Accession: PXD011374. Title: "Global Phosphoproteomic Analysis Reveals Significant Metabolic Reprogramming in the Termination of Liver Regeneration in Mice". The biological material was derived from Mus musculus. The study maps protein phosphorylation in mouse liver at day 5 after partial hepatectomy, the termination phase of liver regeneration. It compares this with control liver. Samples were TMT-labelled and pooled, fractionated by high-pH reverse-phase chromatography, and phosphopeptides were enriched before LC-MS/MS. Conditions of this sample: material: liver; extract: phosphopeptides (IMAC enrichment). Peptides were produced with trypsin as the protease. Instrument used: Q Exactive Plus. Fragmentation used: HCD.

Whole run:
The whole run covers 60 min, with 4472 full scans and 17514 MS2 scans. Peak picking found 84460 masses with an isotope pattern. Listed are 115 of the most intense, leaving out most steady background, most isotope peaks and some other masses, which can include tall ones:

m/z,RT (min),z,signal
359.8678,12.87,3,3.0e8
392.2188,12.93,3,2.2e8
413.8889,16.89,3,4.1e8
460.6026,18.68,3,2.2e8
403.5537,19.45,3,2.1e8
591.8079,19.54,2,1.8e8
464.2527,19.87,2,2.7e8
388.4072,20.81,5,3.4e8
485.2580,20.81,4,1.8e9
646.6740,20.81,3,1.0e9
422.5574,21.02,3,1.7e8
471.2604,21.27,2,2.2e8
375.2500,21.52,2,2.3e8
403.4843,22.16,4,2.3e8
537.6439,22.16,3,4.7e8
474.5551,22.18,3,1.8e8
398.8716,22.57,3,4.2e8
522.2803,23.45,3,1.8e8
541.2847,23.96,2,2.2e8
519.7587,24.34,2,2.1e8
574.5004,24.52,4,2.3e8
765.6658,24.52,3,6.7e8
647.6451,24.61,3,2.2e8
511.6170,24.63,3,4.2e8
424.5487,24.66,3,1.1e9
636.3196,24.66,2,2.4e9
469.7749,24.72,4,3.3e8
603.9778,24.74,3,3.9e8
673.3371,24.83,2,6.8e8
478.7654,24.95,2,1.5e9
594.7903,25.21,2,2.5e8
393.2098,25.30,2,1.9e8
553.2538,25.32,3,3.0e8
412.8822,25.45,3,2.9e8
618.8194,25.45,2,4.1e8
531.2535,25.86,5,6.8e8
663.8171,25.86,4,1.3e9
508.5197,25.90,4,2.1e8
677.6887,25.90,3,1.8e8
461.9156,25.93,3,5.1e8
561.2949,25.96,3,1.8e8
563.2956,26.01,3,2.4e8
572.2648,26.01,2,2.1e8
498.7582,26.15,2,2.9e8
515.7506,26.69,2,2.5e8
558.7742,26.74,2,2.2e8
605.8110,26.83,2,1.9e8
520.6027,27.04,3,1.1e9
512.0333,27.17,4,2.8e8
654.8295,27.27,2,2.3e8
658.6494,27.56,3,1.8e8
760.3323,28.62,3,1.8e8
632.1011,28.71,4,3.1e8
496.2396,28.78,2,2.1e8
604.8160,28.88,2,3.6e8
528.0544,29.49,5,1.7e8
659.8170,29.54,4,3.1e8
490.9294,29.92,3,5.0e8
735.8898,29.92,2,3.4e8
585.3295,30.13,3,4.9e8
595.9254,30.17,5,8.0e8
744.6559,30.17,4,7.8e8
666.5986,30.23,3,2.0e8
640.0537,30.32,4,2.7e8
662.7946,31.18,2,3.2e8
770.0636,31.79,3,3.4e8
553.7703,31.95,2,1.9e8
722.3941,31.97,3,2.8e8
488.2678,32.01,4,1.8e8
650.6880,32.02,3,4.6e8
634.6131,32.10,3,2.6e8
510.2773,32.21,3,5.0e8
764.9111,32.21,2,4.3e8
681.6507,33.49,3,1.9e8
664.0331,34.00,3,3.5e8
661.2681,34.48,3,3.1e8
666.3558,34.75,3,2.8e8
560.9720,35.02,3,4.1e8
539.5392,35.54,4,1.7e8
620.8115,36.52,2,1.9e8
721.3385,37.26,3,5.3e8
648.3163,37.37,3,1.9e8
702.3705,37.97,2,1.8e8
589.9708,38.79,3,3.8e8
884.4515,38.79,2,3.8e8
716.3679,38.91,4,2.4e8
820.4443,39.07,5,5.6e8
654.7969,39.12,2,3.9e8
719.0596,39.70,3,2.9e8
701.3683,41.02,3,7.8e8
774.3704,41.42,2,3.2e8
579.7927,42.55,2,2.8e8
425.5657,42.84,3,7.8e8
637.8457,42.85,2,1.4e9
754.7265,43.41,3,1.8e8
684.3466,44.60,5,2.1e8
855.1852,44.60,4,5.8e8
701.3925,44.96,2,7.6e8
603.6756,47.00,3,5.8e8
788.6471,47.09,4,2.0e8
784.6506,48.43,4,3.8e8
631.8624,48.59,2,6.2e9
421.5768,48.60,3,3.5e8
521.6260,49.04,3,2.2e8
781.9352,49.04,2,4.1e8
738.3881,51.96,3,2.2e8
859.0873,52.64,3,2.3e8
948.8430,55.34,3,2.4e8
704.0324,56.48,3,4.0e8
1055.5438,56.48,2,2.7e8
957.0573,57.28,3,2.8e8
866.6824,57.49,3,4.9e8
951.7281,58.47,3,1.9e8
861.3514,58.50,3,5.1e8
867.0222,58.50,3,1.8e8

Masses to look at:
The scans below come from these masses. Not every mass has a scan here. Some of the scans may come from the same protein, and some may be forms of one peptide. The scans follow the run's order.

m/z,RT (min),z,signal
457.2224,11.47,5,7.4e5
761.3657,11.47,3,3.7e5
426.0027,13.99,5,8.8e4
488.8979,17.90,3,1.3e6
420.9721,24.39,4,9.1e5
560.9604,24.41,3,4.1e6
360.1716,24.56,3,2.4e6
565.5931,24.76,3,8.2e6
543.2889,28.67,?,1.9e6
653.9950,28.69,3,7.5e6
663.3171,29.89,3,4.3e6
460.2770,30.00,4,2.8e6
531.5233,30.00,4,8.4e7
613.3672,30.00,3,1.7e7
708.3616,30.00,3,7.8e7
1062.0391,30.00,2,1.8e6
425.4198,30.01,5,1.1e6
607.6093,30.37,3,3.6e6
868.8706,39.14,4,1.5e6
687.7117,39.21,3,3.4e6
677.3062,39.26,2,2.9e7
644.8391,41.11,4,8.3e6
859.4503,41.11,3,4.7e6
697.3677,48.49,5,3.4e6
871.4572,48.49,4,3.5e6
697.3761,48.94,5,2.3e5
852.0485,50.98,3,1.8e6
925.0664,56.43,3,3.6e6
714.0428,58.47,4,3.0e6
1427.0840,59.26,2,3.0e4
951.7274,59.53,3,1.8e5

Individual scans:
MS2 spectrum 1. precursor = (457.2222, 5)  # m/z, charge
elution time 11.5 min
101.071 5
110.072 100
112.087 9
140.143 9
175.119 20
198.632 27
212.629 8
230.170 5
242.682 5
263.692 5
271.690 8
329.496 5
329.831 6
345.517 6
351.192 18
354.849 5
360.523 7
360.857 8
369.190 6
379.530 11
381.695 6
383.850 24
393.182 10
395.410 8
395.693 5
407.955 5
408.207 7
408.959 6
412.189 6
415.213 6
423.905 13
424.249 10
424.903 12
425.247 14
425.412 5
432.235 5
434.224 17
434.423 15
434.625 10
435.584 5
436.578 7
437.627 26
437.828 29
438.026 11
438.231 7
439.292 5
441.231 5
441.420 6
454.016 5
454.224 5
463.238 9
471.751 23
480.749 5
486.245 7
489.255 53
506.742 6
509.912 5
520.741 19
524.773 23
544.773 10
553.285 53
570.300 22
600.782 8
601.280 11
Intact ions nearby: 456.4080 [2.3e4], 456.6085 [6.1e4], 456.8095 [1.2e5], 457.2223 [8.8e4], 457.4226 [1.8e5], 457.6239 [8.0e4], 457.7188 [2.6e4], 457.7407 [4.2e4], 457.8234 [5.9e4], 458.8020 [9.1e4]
Fragment assignments:
* 175.119 = y1 +R
* 570.300 = y6
* 432.235 = y8^2+ +HR
* 489.255 = y10^2+ +GG
* 524.773 = y11^2+ +A
* 553.285 = y12^2+ +G
* 369.190 = y12^3+
* 271.690 = b2^2+ +(tmt)-RR
* 520.741 = b6^2+
* 393.182 = b7^3+ +H
* 412.189 = b8^3+ +G
* 544.773 = y12-17^2+
* 471.751 = b6-98^2+
* 437.627 = precursor-98^5+
* 351.192 = int GHR
* 110.072 = immonium H
* 112.087 = immonium R-17
* 230.170 = whole tag
* 437.828 = precursor-98^5+ isotope
* 438.026 = precursor-98^5+ 2nd isotope
* 438.231 = precursor-98^5+ 3rd isotope
Sequence: (tmt)-RRDS(ph)SEHGAGGHRPGGPSR (about even) or (tmt)-RRDSS(ph)EHGAGGHRPGGPSR (less likely)
The site of the modification is ambiguous.
From: Segment polarity protein dishevelled homolog DVL-2 (Dvl2, Q60838)

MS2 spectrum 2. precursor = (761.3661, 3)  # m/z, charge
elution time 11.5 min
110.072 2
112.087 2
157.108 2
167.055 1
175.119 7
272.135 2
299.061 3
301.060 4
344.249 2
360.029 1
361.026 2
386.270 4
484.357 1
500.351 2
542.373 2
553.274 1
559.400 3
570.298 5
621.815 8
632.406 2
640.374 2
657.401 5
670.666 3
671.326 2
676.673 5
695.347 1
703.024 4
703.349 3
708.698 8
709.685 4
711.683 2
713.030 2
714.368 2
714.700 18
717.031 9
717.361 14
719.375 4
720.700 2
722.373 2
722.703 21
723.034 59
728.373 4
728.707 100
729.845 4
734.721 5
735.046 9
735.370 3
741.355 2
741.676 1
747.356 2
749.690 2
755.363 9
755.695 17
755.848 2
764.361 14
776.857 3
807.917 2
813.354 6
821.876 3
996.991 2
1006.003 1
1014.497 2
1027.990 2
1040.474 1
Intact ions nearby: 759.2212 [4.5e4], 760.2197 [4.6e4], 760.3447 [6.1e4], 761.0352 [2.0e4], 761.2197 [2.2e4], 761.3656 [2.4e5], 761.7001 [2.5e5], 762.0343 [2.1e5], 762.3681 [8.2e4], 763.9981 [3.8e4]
Fragment assignments:
* 175.119 = y1 +R
* 570.298 = y6
* 553.274 = y12^2+
* 621.815 = y13^2+ +H
* 729.845 = y15^2+ +SE
* 813.354 = y16^2+ +S(ph)
* 386.270 = b1 +(tmt)-R
* 542.373 = b2 +R
* 657.401 = b3 +D
* 1040.474 = b6 +S(ph)SE
* 157.108 = y1-18
* 764.361 = y16-98^2+
* 821.876 = y17-98^2+
* 640.374 = b3-17
* 807.917 = b13-98^2+
* 728.707 = precursor-98^3+
* 755.363 = precursor-18^3+
* 755.695 = precursor-17^3+
* 272.135 = int RD
* 110.072 = immonium H
* 112.087 = immonium R-17
Sequence: (tmt)-RRDS(ph)SEHGAGGHRPGGPSR (about even) or (tmt)-RRDSS(ph)EHGAGGHRPGGPSR (less likely)
The site of the modification is ambiguous.
From: Segment polarity protein dishevelled homolog DVL-2 (Dvl2, Q60838)

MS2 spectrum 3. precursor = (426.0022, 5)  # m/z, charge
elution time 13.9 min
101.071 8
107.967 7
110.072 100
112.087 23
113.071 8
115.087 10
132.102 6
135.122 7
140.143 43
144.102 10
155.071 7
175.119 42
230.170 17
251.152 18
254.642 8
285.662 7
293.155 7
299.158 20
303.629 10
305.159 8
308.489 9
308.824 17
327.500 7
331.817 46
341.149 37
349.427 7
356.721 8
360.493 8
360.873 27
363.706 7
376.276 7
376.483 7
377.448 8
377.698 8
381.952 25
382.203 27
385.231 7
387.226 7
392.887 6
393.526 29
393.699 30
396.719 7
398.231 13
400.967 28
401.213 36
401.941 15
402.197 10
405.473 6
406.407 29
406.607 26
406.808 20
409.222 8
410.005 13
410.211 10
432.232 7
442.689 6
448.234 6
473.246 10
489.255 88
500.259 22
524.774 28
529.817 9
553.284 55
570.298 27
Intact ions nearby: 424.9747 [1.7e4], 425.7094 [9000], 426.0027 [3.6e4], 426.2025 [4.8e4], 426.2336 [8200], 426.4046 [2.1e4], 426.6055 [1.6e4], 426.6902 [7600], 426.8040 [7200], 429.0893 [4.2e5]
Fragment assignments:
* 175.119 = y1 +R
* 473.246 = y5
* 570.298 = y6 +P
* 363.706 = y7^2+ +R
* 432.232 = y8^2+ +H
* 489.255 = y10^2+ +GG
* 524.774 = y11^2+ +A
* 553.284 = y12^2+ +G
* 251.152 = b2^2+ +(tmt)-RD
* 442.689 = b5^2+ +S(ph)SE
* 341.149 = b6^3+ +H
* 285.662 = b3-98^2+
* 393.699 = b5-98^2+
* 406.407 = precursor-98^5+
* 110.072 = immonium H
* 112.087 = immonium R-17
* 230.170 = whole tag
* 406.607 = precursor-98^5+ isotope
* 406.808 = precursor-98^5+ 2nd isotope
Sequence: (tmt)-RDS(ph)SEHGAGGHRPGGPSR (about even) or (tmt)-RDSS(ph)EHGAGGHRPGGPSR (about even)
The site of the modification is ambiguous.
From: Segment polarity protein dishevelled homolog DVL-2 (Dvl2, Q60838)

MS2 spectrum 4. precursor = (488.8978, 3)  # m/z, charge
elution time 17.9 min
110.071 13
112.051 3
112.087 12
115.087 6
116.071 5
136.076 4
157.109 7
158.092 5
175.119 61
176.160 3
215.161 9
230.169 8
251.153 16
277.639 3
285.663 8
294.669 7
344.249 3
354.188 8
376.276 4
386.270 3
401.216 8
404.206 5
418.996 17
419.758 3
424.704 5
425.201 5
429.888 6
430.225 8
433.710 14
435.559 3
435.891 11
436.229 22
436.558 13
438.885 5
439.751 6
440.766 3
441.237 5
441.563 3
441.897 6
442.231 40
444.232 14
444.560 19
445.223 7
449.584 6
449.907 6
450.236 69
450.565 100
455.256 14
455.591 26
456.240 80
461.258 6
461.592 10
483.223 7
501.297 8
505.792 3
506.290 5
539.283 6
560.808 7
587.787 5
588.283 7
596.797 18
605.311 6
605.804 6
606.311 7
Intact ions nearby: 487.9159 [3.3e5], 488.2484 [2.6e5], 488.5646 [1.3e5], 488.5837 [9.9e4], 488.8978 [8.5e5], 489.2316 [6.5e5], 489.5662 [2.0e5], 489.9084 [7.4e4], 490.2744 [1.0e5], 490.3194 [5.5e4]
Fragment assignments:
* 175.119 = y1 +R
* 386.270 = b1 +(tmt)-R
* 501.297 = b2 +D
* 251.153 = b2^2+
* 588.283 = b7^2+
* 157.109 = y1-18
* 158.092 = y1-17
* 433.710 = y7-98^2+
* 285.663 = b3-98^2+
* 539.283 = b7-98^2+
* 596.797 = b8-98^2+
* 456.240 = precursor-98^3+
* 483.223 = precursor-17^3+
* 112.087 = immonium R-17
* 136.076 = immonium Y
* 230.169 = whole tag
Sequence: (tmt)-RDS(ph)TSYRDR (about even) or (tmt)-RDSTS(ph)YRDR (less likely) or (tmt)-RDST(ph)SYRDR (less likely)
The site of the modification is ambiguous.
From: Probable ATP-dependent RNA helicase DDX17 (Ddx17, Q501J6)

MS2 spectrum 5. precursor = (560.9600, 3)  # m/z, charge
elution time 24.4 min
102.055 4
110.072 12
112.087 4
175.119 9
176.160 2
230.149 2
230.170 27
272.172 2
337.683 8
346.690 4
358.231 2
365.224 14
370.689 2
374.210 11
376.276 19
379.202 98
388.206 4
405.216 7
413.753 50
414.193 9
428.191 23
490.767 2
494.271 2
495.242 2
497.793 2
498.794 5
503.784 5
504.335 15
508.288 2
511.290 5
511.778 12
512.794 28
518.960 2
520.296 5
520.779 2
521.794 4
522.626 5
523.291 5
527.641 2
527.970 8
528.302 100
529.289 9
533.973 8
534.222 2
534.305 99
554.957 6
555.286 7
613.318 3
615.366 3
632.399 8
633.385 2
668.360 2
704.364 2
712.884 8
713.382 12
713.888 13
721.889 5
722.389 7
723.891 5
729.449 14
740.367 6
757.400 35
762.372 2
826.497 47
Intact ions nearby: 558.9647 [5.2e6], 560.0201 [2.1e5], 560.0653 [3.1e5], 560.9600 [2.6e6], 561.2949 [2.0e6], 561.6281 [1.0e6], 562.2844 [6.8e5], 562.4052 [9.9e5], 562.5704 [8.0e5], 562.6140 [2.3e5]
Fragment assignments:
* 376.276 = y1 +K(tmt)
* 504.335 = y2 +Q
* 632.399 = y3 +Q
* 729.449 = y4 +P
* 365.224 = y4^2+
* 826.497 = y5 +P
* 413.753 = y5^2+
* 358.231 = b1 +(tmt)-Q
* 337.683 = b3^2+ +C(cam)R
* 428.191 = b4^2+ +T(ph)
* 615.366 = y3-17
* 757.400 = b4-98
* 379.202 = b4-98^2+
* 528.302 = precursor-98^3+
* 554.957 = precursor-18^3+
* 555.286 = precursor-17^3+
* 112.087 = immonium R-17
* 230.170 = whole tag
Sequence: (tmt)-QC(cam)RT(ph)PPQQK(tmt) (almost certain)
From: DENN domain-containing protein 5B (Dennd5b, A2RSQ0)

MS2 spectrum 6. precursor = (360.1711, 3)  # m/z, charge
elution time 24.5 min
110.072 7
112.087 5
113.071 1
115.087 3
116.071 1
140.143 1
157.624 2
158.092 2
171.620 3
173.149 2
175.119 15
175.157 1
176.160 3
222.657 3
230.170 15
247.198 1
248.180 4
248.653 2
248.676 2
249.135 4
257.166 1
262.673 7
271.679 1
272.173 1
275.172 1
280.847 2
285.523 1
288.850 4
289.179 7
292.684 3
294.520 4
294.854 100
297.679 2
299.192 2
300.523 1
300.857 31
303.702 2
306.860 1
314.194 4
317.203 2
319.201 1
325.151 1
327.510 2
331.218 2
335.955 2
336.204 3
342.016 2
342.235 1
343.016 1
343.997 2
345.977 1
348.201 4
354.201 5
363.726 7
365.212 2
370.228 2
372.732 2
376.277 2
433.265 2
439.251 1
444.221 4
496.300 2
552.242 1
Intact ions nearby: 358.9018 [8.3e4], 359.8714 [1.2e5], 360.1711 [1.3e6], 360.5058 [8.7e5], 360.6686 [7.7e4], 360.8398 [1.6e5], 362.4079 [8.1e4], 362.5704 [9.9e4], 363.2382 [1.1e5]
Fragment assignments: no assignments
Sequence: unassigned

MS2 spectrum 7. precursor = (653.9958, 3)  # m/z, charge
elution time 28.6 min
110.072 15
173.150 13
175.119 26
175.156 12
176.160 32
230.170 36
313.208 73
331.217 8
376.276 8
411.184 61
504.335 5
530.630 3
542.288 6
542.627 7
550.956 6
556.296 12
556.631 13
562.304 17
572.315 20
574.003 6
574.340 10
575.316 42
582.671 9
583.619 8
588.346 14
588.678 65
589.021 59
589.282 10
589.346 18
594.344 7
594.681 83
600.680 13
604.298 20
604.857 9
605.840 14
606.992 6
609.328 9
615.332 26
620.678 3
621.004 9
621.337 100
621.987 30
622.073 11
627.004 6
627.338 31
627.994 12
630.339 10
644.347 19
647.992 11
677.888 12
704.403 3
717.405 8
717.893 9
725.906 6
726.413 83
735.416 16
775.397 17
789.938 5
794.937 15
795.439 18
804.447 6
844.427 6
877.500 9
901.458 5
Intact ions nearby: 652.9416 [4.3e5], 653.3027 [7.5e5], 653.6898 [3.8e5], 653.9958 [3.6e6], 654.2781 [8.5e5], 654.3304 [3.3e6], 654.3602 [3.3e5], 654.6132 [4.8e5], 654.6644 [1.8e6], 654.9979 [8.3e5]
Fragment assignments:
* 175.119 = y1 +R
* 575.316 = y5
* 775.397 = y11^2+
* 411.184 = b1 +(tmt)-T(ph)
* 644.347 = y6-98
* 677.888 = y10-98^2+
* 726.413 = y11-98^2+
* 621.337 = precursor-98^3+
* 647.992 = precursor-18^3+
* 230.170 = whole tag
Sequence: (tmt)-T(ph)PPQQK(tmt)S(ph)PTTTR (highly likely)
From: DENN domain-containing protein 5B (Dennd5b, A2RSQ0)

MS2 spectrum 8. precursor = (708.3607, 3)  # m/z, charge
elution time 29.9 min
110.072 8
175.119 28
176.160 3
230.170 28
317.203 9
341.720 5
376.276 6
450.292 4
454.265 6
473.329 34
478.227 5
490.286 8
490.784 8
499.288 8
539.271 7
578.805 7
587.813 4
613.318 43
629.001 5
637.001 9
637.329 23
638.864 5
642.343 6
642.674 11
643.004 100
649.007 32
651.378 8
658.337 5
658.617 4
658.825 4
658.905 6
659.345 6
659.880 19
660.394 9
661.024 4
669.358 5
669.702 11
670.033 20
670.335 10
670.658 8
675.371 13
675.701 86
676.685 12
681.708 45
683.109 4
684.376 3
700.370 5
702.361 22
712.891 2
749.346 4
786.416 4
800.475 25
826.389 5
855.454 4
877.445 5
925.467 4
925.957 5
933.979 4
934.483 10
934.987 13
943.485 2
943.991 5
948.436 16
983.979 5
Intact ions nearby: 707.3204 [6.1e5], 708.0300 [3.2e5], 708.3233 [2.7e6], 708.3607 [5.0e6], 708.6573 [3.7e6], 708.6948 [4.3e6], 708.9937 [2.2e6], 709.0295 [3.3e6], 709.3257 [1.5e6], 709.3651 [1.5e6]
Fragment assignments:
* 376.276 = y1 +K(tmt)
* 473.329 = y2 +P
* 800.475 = y5 +PTE
* 317.203 = b1 +(tmt)-S
* 454.265 = b2 +H
* 578.805 = b8^2+
* 712.891 = y11-98^2+
* 786.416 = y12-98^2+
* 613.318 = b9-98^2+
* 675.701 = precursor-98^3+
* 702.361 = precursor-18^3+
* 110.072 = immonium H
* 230.170 = whole tag
Sequence: (tmt)-SHFTPNSRS(ph)PTEPK(tmt) (almost certain)
From: Homogentisate 1,2-dioxygenase (Hgd, O09173)

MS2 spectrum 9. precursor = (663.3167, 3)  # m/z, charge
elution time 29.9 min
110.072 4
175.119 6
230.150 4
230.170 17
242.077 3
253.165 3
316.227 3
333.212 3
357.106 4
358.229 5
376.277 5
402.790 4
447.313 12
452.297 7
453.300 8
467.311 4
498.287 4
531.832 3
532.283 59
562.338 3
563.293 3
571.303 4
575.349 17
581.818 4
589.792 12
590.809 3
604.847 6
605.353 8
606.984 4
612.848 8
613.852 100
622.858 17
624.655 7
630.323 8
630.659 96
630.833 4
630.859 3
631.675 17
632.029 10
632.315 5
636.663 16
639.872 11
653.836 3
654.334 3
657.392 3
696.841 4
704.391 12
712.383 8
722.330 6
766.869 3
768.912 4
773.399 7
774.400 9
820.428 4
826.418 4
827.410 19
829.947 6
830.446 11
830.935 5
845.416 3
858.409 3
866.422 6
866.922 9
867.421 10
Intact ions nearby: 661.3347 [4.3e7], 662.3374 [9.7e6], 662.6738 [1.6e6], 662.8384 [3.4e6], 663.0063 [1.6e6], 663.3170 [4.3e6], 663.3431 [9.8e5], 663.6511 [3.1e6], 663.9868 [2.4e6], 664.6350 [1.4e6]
Fragment assignments:
* 447.313 = y2 +K(tmt)A
* 562.338 = y3 +D
* 820.428 = y5 +EE
* 532.283 = y7^2+ +SR
* 589.792 = y8^2+ +D
* 696.841 = y10^2+ +VD
* 358.229 = b1 +(tmt)-Q
* 766.869 = y12-98^2+
* 498.287 = b3-98
* 712.383 = b5-98
* 827.410 = b6-98
* 722.330 = b11-98^2+
* 630.659 = precursor-98^3+
* 230.170 = whole tag
Sequence: (tmt)-QAS(ph)VDDSREEDK(tmt)A (almost certain)
From: Protein phosphatase Slingshot homolog 3 (Ssh3, Q8K330)

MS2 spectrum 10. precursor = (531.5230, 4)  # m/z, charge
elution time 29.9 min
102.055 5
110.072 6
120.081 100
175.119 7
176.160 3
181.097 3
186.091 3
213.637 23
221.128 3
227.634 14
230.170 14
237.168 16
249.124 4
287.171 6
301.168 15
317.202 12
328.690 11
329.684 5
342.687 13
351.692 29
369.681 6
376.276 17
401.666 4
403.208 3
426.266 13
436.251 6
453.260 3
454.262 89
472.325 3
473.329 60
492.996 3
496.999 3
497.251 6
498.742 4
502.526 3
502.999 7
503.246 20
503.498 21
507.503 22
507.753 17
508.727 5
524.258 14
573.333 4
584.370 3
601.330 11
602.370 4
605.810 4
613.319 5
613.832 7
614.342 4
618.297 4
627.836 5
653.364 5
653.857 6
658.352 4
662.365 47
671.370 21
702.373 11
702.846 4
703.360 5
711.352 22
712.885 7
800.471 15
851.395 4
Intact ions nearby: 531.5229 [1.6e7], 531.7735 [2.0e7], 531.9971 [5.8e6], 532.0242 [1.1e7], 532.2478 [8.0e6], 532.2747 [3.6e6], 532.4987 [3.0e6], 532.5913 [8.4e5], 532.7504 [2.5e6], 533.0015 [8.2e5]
The same neutral mass as scan 8, in a different charge state and at about the same time. The peaks in common include scan 8's b1, b2, y1, y2 and y5.
Fragment assignments:
* 376.276 = y1 +K(tmt)
* 473.329 = y2 +P
* 237.168 = y2^2+
* 602.370 = y3 +E
* 800.471 = y5 +PT
* 605.810 = y8^2+ +SRS(ph)
* 711.352 = y10^2+ +PN
* 317.202 = b1 +(tmt)-S
* 454.262 = b2 +H
* 227.634 = b2^2+
* 601.330 = b3 +F
* 301.168 = b3^2+
* 702.373 = b4 +T
* 351.692 = b4^2+
* 613.832 = y9-98^2+
* 662.365 = y10-98^2+
* 702.846 = y10-17^2+
* 712.885 = y11-98^2+
* 436.251 = b2-18
* 342.687 = b4-18^2+
* 613.319 = b9-98^2+
* 426.266 = a2
* 573.333 = a3
* 221.128 = int FT-28
* 249.124 = int FT
* 102.055 = immonium E
* 110.072 = immonium H
* 120.081 = immonium F
* 230.170 = whole tag
Sequence: (tmt)-SHFTPNSRS(ph)PTEPK(tmt) (highly likely) or (tmt)-SHFTPNS(ph)RSPTEPK(tmt) (less likely)
The site of the modification is ambiguous.
From: Homogentisate 1,2-dioxygenase (Hgd, O09173)

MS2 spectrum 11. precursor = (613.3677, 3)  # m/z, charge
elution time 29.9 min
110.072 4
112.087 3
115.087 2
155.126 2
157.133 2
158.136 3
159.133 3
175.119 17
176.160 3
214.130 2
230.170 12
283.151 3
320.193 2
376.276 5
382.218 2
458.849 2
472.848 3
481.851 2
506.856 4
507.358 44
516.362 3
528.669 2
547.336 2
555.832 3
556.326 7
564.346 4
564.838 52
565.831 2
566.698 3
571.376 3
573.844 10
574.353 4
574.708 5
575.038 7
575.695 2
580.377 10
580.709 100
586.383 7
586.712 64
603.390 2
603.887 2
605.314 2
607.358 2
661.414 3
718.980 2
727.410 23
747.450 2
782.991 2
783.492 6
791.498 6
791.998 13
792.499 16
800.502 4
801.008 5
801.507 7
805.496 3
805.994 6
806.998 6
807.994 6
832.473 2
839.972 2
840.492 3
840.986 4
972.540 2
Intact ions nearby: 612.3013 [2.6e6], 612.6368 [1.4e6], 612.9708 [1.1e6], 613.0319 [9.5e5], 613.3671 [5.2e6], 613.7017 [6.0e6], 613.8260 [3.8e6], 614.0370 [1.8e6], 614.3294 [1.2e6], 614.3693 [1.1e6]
Fragment assignments:
* 175.119 = y1 +R
* 727.410 = y6
* 472.848 = b2^2+ +(tmt)-K(tmt)K(tmt)
* 661.414 = b5^2+ +S(ph)PI
* 507.358 = b3-98^2+
* 547.336 = b3-18^2+
* 718.980 = b7-98^2+
* 783.492 = b8-98^2+
* 580.709 = precursor-98^3+
* 607.358 = precursor-18^3+
* 112.087 = immonium R-17
* 230.170 = whole tag
Sequence: (tmt)-K(tmt)K(tmt)S(ph)PIVNER (almost certain)
From: Serine/threonine-protein kinase PRP4 homolog (Prp4k, Q61136)

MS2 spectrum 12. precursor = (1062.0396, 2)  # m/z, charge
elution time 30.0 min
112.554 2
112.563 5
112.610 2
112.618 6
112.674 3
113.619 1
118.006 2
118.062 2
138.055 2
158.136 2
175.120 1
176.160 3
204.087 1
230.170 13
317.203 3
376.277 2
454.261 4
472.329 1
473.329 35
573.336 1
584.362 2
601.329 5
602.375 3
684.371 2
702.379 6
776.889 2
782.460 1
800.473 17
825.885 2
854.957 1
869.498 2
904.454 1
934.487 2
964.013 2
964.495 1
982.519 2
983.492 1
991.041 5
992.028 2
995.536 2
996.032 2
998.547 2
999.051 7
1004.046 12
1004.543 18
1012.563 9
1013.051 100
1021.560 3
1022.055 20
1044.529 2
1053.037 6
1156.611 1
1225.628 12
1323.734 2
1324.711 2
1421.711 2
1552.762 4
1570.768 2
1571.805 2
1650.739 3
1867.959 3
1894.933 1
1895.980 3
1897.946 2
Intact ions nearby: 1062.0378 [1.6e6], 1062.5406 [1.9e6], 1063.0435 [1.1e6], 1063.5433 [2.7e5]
The same neutral mass as scan 10, in a different charge state and at about the same time. Shared peaks include that scan's b1, b2, b3, b4, y1, y2, y3 and y5.
Fragment assignments:
* 376.277 = y1 +K(tmt)
* 473.329 = y2 +P
* 602.375 = y3 +E
* 800.473 = y5 +PT
* 1421.711 = y10
* 317.203 = b1 +(tmt)-S
* 454.261 = b2 +H
* 601.329 = b3 +F
* 702.379 = b4 +T
* 1156.611 = b8
* 1650.739 = b12
* 825.885 = b12^2+
* 584.362 = y3-18
* 782.460 = y5-18
* 869.498 = y6-98
* 1323.734 = y10-98
* 854.957 = y13-98^2+
* 684.371 = b4-18
* 983.492 = b7-17
* 1225.628 = b9-98
* 1552.762 = b12-98
* 776.889 = b12-98^2+
* 573.336 = a3
* 1013.051 = precursor-98^2+
* 1053.037 = precursor-18^2+
* 230.170 = whole tag
Sequence: (tmt)-SHFTPNSRS(ph)PTEPK(tmt) (almost certain)
From: Homogentisate 1,2-dioxygenase (Hgd, O09173)

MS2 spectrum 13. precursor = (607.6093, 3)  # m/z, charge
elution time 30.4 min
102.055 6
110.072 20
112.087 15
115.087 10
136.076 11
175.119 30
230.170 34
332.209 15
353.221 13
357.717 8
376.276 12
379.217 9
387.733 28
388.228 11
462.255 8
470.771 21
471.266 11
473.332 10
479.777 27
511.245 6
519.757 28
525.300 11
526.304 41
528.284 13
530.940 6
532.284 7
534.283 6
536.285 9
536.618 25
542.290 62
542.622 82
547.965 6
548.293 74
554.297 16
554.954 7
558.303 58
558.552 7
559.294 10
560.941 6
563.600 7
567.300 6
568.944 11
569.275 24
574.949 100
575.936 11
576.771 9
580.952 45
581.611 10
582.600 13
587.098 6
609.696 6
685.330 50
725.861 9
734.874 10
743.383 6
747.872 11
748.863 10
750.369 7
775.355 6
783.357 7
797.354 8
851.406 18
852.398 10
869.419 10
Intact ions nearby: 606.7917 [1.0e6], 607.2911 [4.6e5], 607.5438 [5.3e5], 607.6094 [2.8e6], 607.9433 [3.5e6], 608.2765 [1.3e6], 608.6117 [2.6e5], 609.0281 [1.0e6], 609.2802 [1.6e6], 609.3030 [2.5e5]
Fragment assignments: no assignments
Sequence: unidentified

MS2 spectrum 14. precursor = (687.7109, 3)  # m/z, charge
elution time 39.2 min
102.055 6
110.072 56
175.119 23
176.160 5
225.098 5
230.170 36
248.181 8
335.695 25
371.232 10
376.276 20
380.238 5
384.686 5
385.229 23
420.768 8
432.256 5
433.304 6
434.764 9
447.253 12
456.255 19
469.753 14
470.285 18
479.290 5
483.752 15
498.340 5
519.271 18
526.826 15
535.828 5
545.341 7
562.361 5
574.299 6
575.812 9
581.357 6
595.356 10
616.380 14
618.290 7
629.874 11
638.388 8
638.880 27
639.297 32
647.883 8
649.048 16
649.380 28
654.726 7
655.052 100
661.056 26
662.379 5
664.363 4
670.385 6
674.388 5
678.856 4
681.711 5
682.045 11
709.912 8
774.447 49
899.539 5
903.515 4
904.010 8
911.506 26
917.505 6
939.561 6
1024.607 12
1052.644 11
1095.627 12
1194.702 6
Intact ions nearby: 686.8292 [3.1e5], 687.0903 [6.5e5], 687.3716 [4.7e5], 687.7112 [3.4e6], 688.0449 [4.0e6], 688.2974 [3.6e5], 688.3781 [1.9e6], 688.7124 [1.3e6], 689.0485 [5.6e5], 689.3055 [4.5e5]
Fragment assignments:
* 175.119 = y1 +R
* 432.256 = y4 +VAS
* 545.341 = y5 +L
* 616.380 = y6 +A
* 774.447 = y8 +SA
* 911.506 = y9 +H
* 456.255 = y9^2+
* 1095.627 = y11 +AL
* 1194.702 = y12 +V
* 384.686 = b4^2+
* 483.752 = b6^2+ +VV
* 519.271 = b7^2+ +A
* 575.812 = b8^2+ +L
* 447.253 = y9-18^2+
* 670.385 = b4-98
* 335.695 = b4-98^2+
* 385.229 = b5-98^2+
* 434.764 = b6-98^2+
* 939.561 = b7-98
* 470.285 = b7-98^2+
* 1052.644 = b8-98
* 526.826 = b8-98^2+
* 595.356 = b9-98^2+
* 678.856 = b10-18^2+
* 674.388 = b11-98^2+
* 709.912 = b12-98^2+
* 655.052 = precursor-98^3+
* 681.711 = precursor-18^3+
* 225.098 = int HS
* 371.232 = int LVAS
* 110.072 = immonium H
* 230.170 = whole tag
* 682.045 = precursor-18^3+ isotope
Sequence: (tmt)-S(ph)RQSVVALHSAALVASR (more likely than not) or (tmt)-SRQS(ph)VVALHSAALVASR (less likely)
The site of the modification is ambiguous.
From: Protein phosphatase Slingshot homolog 3 (Ssh3, Q8K330)

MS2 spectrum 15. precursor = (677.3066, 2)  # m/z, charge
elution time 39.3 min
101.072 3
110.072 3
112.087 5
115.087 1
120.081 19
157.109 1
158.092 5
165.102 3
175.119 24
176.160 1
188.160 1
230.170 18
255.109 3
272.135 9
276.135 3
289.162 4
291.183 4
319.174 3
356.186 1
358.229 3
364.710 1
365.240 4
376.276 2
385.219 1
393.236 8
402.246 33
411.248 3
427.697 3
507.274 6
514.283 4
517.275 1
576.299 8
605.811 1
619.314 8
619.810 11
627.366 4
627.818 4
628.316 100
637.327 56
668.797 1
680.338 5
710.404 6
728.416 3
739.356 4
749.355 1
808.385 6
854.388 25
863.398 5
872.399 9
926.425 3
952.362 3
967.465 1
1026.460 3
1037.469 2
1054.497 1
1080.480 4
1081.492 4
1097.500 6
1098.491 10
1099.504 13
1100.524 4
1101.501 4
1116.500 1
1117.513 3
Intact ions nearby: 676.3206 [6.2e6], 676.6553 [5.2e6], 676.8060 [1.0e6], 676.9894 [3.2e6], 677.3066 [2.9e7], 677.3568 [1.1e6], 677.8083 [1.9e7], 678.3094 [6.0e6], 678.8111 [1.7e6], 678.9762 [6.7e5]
Fragment assignments:
* 175.119 = y1 +R
* 289.162 = y2 +N
* 402.246 = y3 +I
* 517.275 = y4 +D
* 680.338 = y5 +Y
* 393.236 = b1 +(tmt)-Y
* 507.274 = b2 +N
* 952.362 = b5 +S(ph)YD
* 157.109 = y1-18
* 158.092 = y1-17
* 272.135 = y2-17
* 385.219 = y3-17
* 749.355 = y6-98
* 863.398 = y7-98
* 576.299 = b3-98
* 739.356 = b4-98
* 854.388 = b5-98
* 967.465 = b6-98
* 365.240 = a1
* 628.316 = precursor-98^2+
* 668.797 = precursor-17^2+
* 112.087 = immonium R-17
* 230.170 = whole tag
Sequence: (tmt)-YNS(ph)YDINR (almost certain)
From: DENN domain-containing protein 5B (Dennd5b, A2RSQ0)

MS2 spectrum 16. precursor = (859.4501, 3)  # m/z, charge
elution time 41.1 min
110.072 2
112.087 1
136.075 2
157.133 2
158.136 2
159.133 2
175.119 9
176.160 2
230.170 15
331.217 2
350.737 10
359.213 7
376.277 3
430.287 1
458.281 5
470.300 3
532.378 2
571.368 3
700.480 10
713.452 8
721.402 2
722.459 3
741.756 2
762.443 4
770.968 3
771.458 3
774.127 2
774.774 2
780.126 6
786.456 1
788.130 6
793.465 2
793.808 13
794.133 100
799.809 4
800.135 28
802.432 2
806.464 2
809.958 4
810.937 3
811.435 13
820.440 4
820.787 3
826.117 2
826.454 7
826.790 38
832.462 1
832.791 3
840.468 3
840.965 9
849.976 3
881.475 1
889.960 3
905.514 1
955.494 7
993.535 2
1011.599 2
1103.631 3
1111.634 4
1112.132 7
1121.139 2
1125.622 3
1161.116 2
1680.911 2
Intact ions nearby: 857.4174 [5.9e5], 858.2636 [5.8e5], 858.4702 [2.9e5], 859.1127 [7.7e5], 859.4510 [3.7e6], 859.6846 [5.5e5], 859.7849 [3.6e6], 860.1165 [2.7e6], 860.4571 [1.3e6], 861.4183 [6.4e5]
Fragment assignments:
* 175.119 = y1 +R
* 532.378 = y2 +K(tmt)
* 700.480 = y4 +PA
* 350.737 = y4^2+
* 762.443 = y9^2+
* 359.213 = b1 +(tmt)-E
* 458.281 = b2 +V
* 571.368 = b3 +I
* 771.458 = b5 +EA
* 470.300 = y7-98^2+
* 713.452 = y9-98^2+
* 770.968 = y10-98^2+
* 810.937 = y10-18^2+
* 811.435 = y10-17^2+
* 840.468 = b6-98
* 955.494 = b7-98
* 721.402 = b9-98^2+
* 806.464 = b11-98^2+
* 889.960 = b12-98^2+
* 331.217 = a1
* 430.287 = a2
* 826.790 = precursor-98^3+
* 112.087 = immonium R-17
* 230.170 = whole tag
Sequence: (tmt)-EVIEAS(ph)DK(tmt)EGLS(ph)PAK(tmt)R (almost certain)
From: Serine/threonine-protein kinase PRP4 homolog (Prp4k, Q61136)

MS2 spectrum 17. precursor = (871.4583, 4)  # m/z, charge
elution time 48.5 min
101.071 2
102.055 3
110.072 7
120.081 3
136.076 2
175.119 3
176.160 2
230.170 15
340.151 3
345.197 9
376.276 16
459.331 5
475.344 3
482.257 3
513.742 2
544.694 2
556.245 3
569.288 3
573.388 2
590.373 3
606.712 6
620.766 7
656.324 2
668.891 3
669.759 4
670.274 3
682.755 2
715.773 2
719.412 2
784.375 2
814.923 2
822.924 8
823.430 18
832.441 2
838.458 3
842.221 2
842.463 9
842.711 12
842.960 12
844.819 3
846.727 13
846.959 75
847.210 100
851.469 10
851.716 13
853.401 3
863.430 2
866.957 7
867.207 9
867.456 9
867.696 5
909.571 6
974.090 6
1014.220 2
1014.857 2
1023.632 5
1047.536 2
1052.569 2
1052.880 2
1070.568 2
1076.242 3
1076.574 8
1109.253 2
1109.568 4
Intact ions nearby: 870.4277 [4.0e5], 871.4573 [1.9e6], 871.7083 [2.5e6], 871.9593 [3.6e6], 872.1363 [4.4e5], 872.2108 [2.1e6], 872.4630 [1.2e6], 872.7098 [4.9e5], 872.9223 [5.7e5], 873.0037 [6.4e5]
Fragment assignments:
* 376.276 = y1 +K(tmt)
* 459.331 = y4^2+ +ALK(tmt)
* 573.388 = y6^2+ +VE
* 544.694 = y8^3+ +K(tmt)E
* 909.571 = y10^2+ +GE
* 606.712 = y10^3+
* 974.090 = y11^2+ +E
* 1023.632 = y12^2+ +V
* 682.755 = y12^3+
* 715.773 = y13^3+ +V
* 844.819 = y16^3+ +EEE
* 345.197 = b1 +(tmt)-D
* 482.257 = b2 +H
* 569.288 = b3 +S
* 656.324 = b4 +S
* 784.375 = b5 +Q
* 669.759 = b9^2+
* 853.401 = b6-98
* 556.245 = b8-98^2+
* 620.766 = b9-98^2+
* 846.959 = precursor-98^4+
* 866.957 = precursor-18^4+
* 867.207 = precursor-17^4+
* 101.071 = immonium Q
* 102.055 = immonium E
* 110.072 = immonium H
* 230.170 = whole tag
* 847.210 = precursor-98^4+ isotope
* 867.456 = precursor-17^4+ isotope
Sequence: (tmt)-DHSSQS(ph)EEEVVEGEK(tmt)EVEALK(tmt)K(tmt) (highly likely)
From: BCL2/adenovirus E1B 19 kDa protein-interacting protein 3-like (Bnip3l, Q9Z2F7)

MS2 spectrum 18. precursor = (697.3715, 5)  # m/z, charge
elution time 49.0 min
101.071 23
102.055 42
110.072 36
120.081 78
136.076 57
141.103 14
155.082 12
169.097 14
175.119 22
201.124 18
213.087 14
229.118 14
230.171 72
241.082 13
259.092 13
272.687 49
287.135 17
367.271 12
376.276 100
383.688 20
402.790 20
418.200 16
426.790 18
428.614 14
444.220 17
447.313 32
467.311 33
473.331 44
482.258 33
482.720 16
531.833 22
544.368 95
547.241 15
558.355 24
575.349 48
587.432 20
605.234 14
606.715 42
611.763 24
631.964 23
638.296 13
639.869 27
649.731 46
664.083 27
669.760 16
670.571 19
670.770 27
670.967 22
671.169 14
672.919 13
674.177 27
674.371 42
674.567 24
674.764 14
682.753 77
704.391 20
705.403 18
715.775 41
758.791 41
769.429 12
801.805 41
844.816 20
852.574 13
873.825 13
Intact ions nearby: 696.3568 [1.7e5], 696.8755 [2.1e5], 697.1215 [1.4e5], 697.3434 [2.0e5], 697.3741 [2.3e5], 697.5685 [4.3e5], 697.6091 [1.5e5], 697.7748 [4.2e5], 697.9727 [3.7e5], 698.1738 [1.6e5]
Same neutral mass as scan 17, in a different charge state and at about the same time. A modification may sit on another residue here, which would move the fragments between the two sites. Recurring here: that scan's b2, b9^2+, y1, y10^3+, y12^3+, y13^3+ and y16^3+.
Fragment assignments:
* 376.276 = y1 +K(tmt)
* 367.271 = y2^2+ +K(tmt)
* 606.715 = y10^3+
* 649.731 = y11^3+ +E
* 682.753 = y12^3+ +V
* 715.775 = y13^3+ +V
* 758.791 = y14^3+ +E
* 801.805 = y15^3+ +E
* 844.816 = y16^3+ +E
* 873.825 = y17^3+ +S
* 482.258 = b2 +(tmt)-DH
* 605.234 = b8^2+
* 669.760 = b9^2+ +E
* 383.688 = b5-98^2+
* 101.071 = immonium Q
* 102.055 = immonium E
* 110.072 = immonium H
* 230.171 = whole tag
Sequence: (tmt)-DHS(ph)SQSEEEVVEGEK(tmt)EVEALK(tmt)K(tmt) (about even) or (tmt)-DHSS(ph)QSEEEVVEGEK(tmt)EVEALK(tmt)K(tmt) (about even)
The site of the modification is ambiguous.
From: BCL2/adenovirus E1B 19 kDa protein-interacting protein 3-like (Bnip3l, Q9Z2F7)

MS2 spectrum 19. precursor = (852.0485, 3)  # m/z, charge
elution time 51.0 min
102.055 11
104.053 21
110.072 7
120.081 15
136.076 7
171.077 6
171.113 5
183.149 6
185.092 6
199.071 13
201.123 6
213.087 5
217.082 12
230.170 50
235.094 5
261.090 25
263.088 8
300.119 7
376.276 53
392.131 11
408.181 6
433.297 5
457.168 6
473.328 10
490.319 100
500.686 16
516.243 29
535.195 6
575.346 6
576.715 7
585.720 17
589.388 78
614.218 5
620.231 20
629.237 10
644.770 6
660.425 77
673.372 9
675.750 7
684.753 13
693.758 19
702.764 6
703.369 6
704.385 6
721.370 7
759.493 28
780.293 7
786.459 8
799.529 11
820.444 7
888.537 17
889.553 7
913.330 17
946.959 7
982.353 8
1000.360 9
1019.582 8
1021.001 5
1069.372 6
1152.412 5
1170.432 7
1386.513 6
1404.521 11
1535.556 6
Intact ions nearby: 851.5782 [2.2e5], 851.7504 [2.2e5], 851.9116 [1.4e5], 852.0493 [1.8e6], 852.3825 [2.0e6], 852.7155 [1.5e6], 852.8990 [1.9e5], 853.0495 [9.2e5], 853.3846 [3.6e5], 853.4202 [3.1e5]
Fragment assignments:
* 376.276 = y1 +K(tmt)
* 490.319 = y2 +N
* 589.388 = y3 +V
* 660.425 = y4 +A
* 759.493 = y5 +V
* 888.537 = y6 +E
* 1019.582 = y7 +M
* 614.218 = b3 +(tmt)-C(cam)GS(ph)
* 913.330 = b6 +PSD
* 1000.360 = b7 +S
* 1404.521 = b11
* 1535.556 = b12 +M
* 516.243 = b3-98
* 780.293 = b5-18
* 982.353 = b7-18
* 1170.432 = b9-18
* 1386.513 = b11-18
* 171.113 = int VA
* 185.092 = int PS
* 199.071 = int SE-18
* 217.082 = int SE
* 235.094 = int MM-28
* 261.090 = int EM
* 263.088 = int MM
* 300.119 = int PSD
* 392.131 = int EMM
* 102.055 = immonium E
* 104.053 = immonium M
* 230.170 = whole tag
Sequence: (tmt)-C(cam)GS(ph)PSDSSTSEMMEVAVNK(tmt) (almost certain)
From: RAC-beta serine/threonine-protein kinase (Akt2, Q60823)

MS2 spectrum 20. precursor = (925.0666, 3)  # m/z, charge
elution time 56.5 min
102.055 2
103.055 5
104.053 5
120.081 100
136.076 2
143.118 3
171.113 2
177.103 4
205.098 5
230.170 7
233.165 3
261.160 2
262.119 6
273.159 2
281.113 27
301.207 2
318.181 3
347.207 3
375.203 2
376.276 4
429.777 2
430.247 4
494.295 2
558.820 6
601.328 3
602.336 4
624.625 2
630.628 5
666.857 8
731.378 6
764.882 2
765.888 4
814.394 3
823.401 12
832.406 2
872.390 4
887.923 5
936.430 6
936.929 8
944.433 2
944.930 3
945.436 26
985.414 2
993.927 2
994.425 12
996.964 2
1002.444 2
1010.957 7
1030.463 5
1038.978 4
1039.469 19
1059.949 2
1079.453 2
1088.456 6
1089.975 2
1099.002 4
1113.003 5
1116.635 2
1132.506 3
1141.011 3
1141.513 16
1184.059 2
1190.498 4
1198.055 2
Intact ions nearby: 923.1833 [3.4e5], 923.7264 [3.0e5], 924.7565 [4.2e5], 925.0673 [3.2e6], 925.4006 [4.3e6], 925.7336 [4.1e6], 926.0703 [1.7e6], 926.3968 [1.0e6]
Fragment assignments:
* 281.113 = y2 +FD
* 301.207 = b1 +(tmt)-A
* 430.247 = b2 +E
* 429.777 = b4^2+ +AK(tmt)
* 494.295 = b5^2+ +E
* 1116.635 = b6 +E
* 558.820 = b6^2+
* 602.336 = b7^2+ +S
* 666.857 = b8^2+ +E
* 731.378 = b9^2+ +E
* 872.390 = b11^2+ +S(ph)D
* 994.425 = b13^2+ +ED
* 1059.949 = b14^2+ +M
* 1088.456 = b15^2+ +G
* 1190.498 = b17^2+ +FG
* 765.888 = b10-98^2+
* 823.401 = b11-98^2+
* 887.923 = b12-98^2+
* 945.436 = b13-98^2+
* 985.414 = b13-18^2+
* 1010.957 = b14-98^2+
* 1039.469 = b15-98^2+
* 1079.453 = b15-18^2+
* 1113.003 = b16-98^2+
* 1141.513 = b17-98^2+
* 1198.055 = b18-98^2+
* 143.118 = int GL-28
* 171.113 = int GL
* 177.103 = int GF-28
* 205.098 = int GF
* 233.165 = int LF-28
* 261.160 = int LF
* 262.119 = int GFG
* 318.181 = int FGL
* 375.203 = int GFGL
* 102.055 = immonium E
* 104.053 = immonium M
* 120.081 = immonium F
* 230.170 = whole tag
Sequence: (tmt)-AEAK(tmt)EESEES(ph)DEDMGFGLFD (almost certain)
From: Large ribosomal subunit protein uL10 (Rplp0, P14869)

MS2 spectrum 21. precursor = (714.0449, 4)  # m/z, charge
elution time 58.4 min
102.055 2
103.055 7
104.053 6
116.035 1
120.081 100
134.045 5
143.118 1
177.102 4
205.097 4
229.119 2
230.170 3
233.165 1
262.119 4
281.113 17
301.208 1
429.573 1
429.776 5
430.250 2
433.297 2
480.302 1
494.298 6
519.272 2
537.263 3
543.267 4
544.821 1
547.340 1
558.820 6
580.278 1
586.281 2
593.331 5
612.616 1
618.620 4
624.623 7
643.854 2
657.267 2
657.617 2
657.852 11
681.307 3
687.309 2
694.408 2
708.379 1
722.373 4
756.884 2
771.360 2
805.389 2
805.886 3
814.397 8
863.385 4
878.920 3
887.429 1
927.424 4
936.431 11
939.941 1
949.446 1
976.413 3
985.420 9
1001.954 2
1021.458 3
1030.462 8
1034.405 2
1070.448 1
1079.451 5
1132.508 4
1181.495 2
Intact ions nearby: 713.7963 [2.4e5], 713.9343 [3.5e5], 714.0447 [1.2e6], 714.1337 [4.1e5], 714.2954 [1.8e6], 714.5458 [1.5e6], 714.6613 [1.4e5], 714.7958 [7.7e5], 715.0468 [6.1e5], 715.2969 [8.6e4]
Compared with scan 20, this peptide measures about 79.97 Da heavier. Shared peaks include scan 20's b1, b2, b4^2+, b5^2+, b6^2+ and y2. Shifted by that mass, divided by the ion's charge: scan 20's b9^2+ to 771.360, b13^2+ to 1034.405.
Fragment assignments:
* 134.045 = y1 +D
* 281.113 = y2 +F
* 301.208 = b1 +(tmt)-A
* 430.250 = b2 +E
* 429.776 = b4^2+ +AK(tmt)
* 494.298 = b5^2+ +E
* 558.820 = b6^2+ +E
* 771.360 = b9^2+ +S(ph)EE
* 1034.405 = b13^2+
* 116.035 = y1-18
* 580.278 = y5-18
* 593.331 = b7-98^2+
* 657.852 = b8-98^2+
* 722.373 = b9-98^2+
* 863.385 = b11-98^2+
* 985.420 = b13-98^2+
* 1079.451 = b15-98^2+
* 1181.495 = b17-98^2+
* 177.102 = int GF-28
* 205.097 = int GF
* 262.119 = int GFG
* 102.055 = immonium E
* 104.053 = immonium M
* 120.081 = immonium F
* 230.170 = whole tag
Sequence: (tmt)-AEAK(tmt)EES(ph)EES(ph)DEDMGFGLFD (almost certain)
From: Large ribosomal subunit protein uL10 (Rplp0, P14869)

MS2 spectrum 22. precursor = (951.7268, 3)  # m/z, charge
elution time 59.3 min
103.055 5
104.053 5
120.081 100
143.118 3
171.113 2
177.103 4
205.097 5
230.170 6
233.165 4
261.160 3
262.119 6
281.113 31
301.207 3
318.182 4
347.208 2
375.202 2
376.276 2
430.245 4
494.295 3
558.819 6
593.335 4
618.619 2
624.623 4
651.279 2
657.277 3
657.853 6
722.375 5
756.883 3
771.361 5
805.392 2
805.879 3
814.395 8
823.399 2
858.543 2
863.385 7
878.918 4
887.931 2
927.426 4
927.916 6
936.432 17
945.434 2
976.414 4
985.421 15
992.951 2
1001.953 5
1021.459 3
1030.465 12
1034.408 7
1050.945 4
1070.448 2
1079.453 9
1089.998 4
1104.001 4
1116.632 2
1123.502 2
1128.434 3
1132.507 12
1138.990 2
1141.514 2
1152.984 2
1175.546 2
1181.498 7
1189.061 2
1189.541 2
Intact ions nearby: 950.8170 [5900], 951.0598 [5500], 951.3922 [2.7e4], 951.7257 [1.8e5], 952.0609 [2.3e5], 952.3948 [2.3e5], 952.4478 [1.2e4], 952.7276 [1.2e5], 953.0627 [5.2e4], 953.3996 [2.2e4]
The same neutral mass as scan 21, in a different charge state. Recurring here: that scan's b1, b2, b5^2+, b6^2+, b9^2+, b13^2+ and y2.
Fragment assignments:
* 281.113 = y2 +FD
* 301.207 = b1 +(tmt)-A
* 430.245 = b2 +E
* 858.543 = b4 +AK(tmt)
* 494.295 = b5^2+ +E
* 1116.632 = b6 +E
* 558.819 = b6^2+
* 771.361 = b9^2+ +S(ph)EE
* 1034.408 = b13^2+
* 1128.434 = b15^2+ +MG
* 593.335 = b7-98^2+
* 657.853 = b8-98^2+
* 722.375 = b9-98^2+
* 805.879 = b10-98^2+
* 863.385 = b11-98^2+
* 985.421 = b13-98^2+
* 1050.945 = b14-98^2+
* 1079.453 = b15-98^2+
* 1152.984 = b16-98^2+
* 1181.498 = b17-98^2+
* 143.118 = int GL-28
* 171.113 = int GL
* 177.103 = int GF-28
* 205.097 = int GF
* 233.165 = int LF-28
* 261.160 = int LF
* 262.119 = int GFG
* 318.182 = int FGL
* 375.202 = int GFGL
* 104.053 = immonium M
* 120.081 = immonium F
* 230.170 = whole tag
Sequence: (tmt)-AEAK(tmt)EES(ph)EES(ph)DEDMGFGLFD (almost certain)
From: Large ribosomal subunit protein uL10 (Rplp0, P14869)

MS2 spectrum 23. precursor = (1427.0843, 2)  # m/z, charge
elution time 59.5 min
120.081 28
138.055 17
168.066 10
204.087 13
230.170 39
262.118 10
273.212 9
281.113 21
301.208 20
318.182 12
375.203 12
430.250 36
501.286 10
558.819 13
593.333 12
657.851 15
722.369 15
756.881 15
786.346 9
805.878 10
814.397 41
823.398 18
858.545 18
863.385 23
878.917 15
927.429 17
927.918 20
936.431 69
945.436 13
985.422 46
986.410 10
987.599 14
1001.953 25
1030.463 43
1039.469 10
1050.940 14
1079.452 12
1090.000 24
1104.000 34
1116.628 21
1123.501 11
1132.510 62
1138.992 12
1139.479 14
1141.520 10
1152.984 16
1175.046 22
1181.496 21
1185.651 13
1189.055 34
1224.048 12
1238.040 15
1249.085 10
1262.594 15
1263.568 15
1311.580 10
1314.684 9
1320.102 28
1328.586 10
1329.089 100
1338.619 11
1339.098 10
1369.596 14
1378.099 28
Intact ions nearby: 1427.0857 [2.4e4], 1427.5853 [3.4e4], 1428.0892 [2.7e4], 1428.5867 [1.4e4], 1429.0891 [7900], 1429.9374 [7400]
The same neutral mass as scan 21, in a different charge state. Shared peaks include scan 21's b1, b2 and y2.
Fragment assignments:
* 281.113 = y2 +FD
* 786.346 = y7
* 301.208 = b1 +(tmt)-A
* 430.250 = b2 +E
* 501.286 = b3 +A
* 858.545 = b4 +K(tmt)
* 1116.628 = b6 +EE
* 1185.651 = b7-98
* 1314.684 = b8-98
* 805.878 = b10-98^2+
* 863.385 = b11-98^2+
* 985.422 = b13-98^2+
* 1050.940 = b14-98^2+
* 1079.452 = b15-98^2+
* 1152.984 = b16-98^2+
* 1181.496 = b17-98^2+
* 1238.040 = b18-98^2+
* 1311.580 = b19-98^2+
* 273.212 = a1
* 1378.099 = precursor-98^2+
* 262.118 = int GFG
* 318.182 = int FGL
* 375.203 = int GFGL
* 120.081 = immonium F
* 230.170 = whole tag
Sequence: (tmt)-AEAK(tmt)EES(ph)EES(ph)DEDMGFGLFD (almost certain)
From: Large ribosomal subunit protein uL10 (Rplp0, P14869)

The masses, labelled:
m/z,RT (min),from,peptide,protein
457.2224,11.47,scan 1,(tmt)-RRDS(ph)SEHGAGGHRPGGPSR (site uncertain),Dvl2
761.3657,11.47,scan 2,(tmt)-RRDS(ph)SEHGAGGHRPGGPSR (site uncertain),Dvl2
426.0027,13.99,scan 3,(tmt)-RDS(ph)SEHGAGGHRPGGPSR (site uncertain),Dvl2
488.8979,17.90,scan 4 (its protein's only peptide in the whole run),(tmt)-RDS(ph)TSYRDR (site uncertain),Ddx17 (rests on one peptide)
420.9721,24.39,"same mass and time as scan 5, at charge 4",(tmt)-QC(cam)RT(ph)PPQQK(tmt),Dennd5b
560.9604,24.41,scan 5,(tmt)-QC(cam)RT(ph)PPQQK(tmt),Dennd5b
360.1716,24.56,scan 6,unassigned,-
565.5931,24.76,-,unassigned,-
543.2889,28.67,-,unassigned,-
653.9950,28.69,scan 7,(tmt)-T(ph)PPQQK(tmt)S(ph)PTTTR,Dennd5b
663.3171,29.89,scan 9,(tmt)-QAS(ph)VDDSREEDK(tmt)A,Ssh3
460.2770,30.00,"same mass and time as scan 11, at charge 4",(tmt)-K(tmt)K(tmt)S(ph)PIVNER,Prp4k
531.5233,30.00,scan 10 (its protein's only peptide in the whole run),(tmt)-SHFTPNSRS(ph)PTEPK(tmt) (site uncertain),Hgd (rests on one peptide)
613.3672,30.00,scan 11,(tmt)-K(tmt)K(tmt)S(ph)PIVNER,Prp4k
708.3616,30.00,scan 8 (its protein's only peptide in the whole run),(tmt)-SHFTPNSRS(ph)PTEPK(tmt),Hgd (rests on one peptide)
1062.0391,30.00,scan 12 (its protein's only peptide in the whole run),(tmt)-SHFTPNSRS(ph)PTEPK(tmt),Hgd (rests on one peptide)
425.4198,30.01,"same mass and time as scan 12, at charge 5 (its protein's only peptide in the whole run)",(tmt)-SHFTPNSRS(ph)PTEPK(tmt),Hgd (rests on one peptide)
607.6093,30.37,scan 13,unassigned,-
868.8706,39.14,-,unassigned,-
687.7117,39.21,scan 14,(tmt)-S(ph)RQSVVALHSAALVASR (site uncertain),Ssh3
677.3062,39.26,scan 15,(tmt)-YNS(ph)YDINR,Dennd5b
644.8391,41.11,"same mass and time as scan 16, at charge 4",(tmt)-EVIEAS(ph)DK(tmt)EGLS(ph)PAK(tmt)R,Prp4k
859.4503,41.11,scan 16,(tmt)-EVIEAS(ph)DK(tmt)EGLS(ph)PAK(tmt)R,Prp4k
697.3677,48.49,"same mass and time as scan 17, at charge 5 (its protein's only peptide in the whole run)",(tmt)-DHSSQS(ph)EEEVVEGEK(tmt)EVEALK(tmt)K(tmt),Bnip3l (rests on one peptide)
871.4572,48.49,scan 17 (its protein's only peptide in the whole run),(tmt)-DHSSQS(ph)EEEVVEGEK(tmt)EVEALK(tmt)K(tmt),Bnip3l (rests on one peptide)
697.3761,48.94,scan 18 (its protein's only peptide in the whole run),(tmt)-DHS(ph)SQSEEEVVEGEK(tmt)EVEALK(tmt)K(tmt) (site uncertain),Bnip3l (rests on one peptide)
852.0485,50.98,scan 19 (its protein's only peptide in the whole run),(tmt)-C(cam)GS(ph)PSDSSTSEMMEVAVNK(tmt),Akt2 (rests on one peptide)
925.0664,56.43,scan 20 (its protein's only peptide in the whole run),(tmt)-AEAK(tmt)EESEES(ph)DEDMGFGLFD,Rplp0 (rests on one peptide)
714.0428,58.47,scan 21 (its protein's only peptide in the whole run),(tmt)-AEAK(tmt)EES(ph)EES(ph)DEDMGFGLFD,Rplp0 (rests on one peptide)
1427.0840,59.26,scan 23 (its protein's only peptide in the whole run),(tmt)-AEAK(tmt)EES(ph)EES(ph)DEDMGFGLFD,Rplp0 (rests on one peptide)
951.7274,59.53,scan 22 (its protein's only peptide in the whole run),(tmt)-AEAK(tmt)EES(ph)EES(ph)DEDMGFGLFD,Rplp0 (rests on one peptide)

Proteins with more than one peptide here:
- Scans 1, 2 and 3: 2 peptides of Segment polarity protein dishevelled homolog DVL-2 (Dvl2, Q60838). These scans cover residues 166-184 of its 736 residues.
- Scans 5, 7 and 15: 3 peptides of DENN domain-containing protein 5B (Dennd5b, A2RSQ0). These scans cover residues 176-183 and 1059-1073 of its 1274 residues.
- Scans 9 and 14: 2 peptides of Protein phosphatase Slingshot homolog 3 (Ssh3, Q8K330). These scans cover residues 591-607 and 637-649 of its 649 residues.
- Scans 11 and 16: 2 peptides of Serine/threonine-protein kinase PRP4 homolog (Prp4k, Q61136). These scans cover residues 83-98 and 276-284 of its 1007 residues.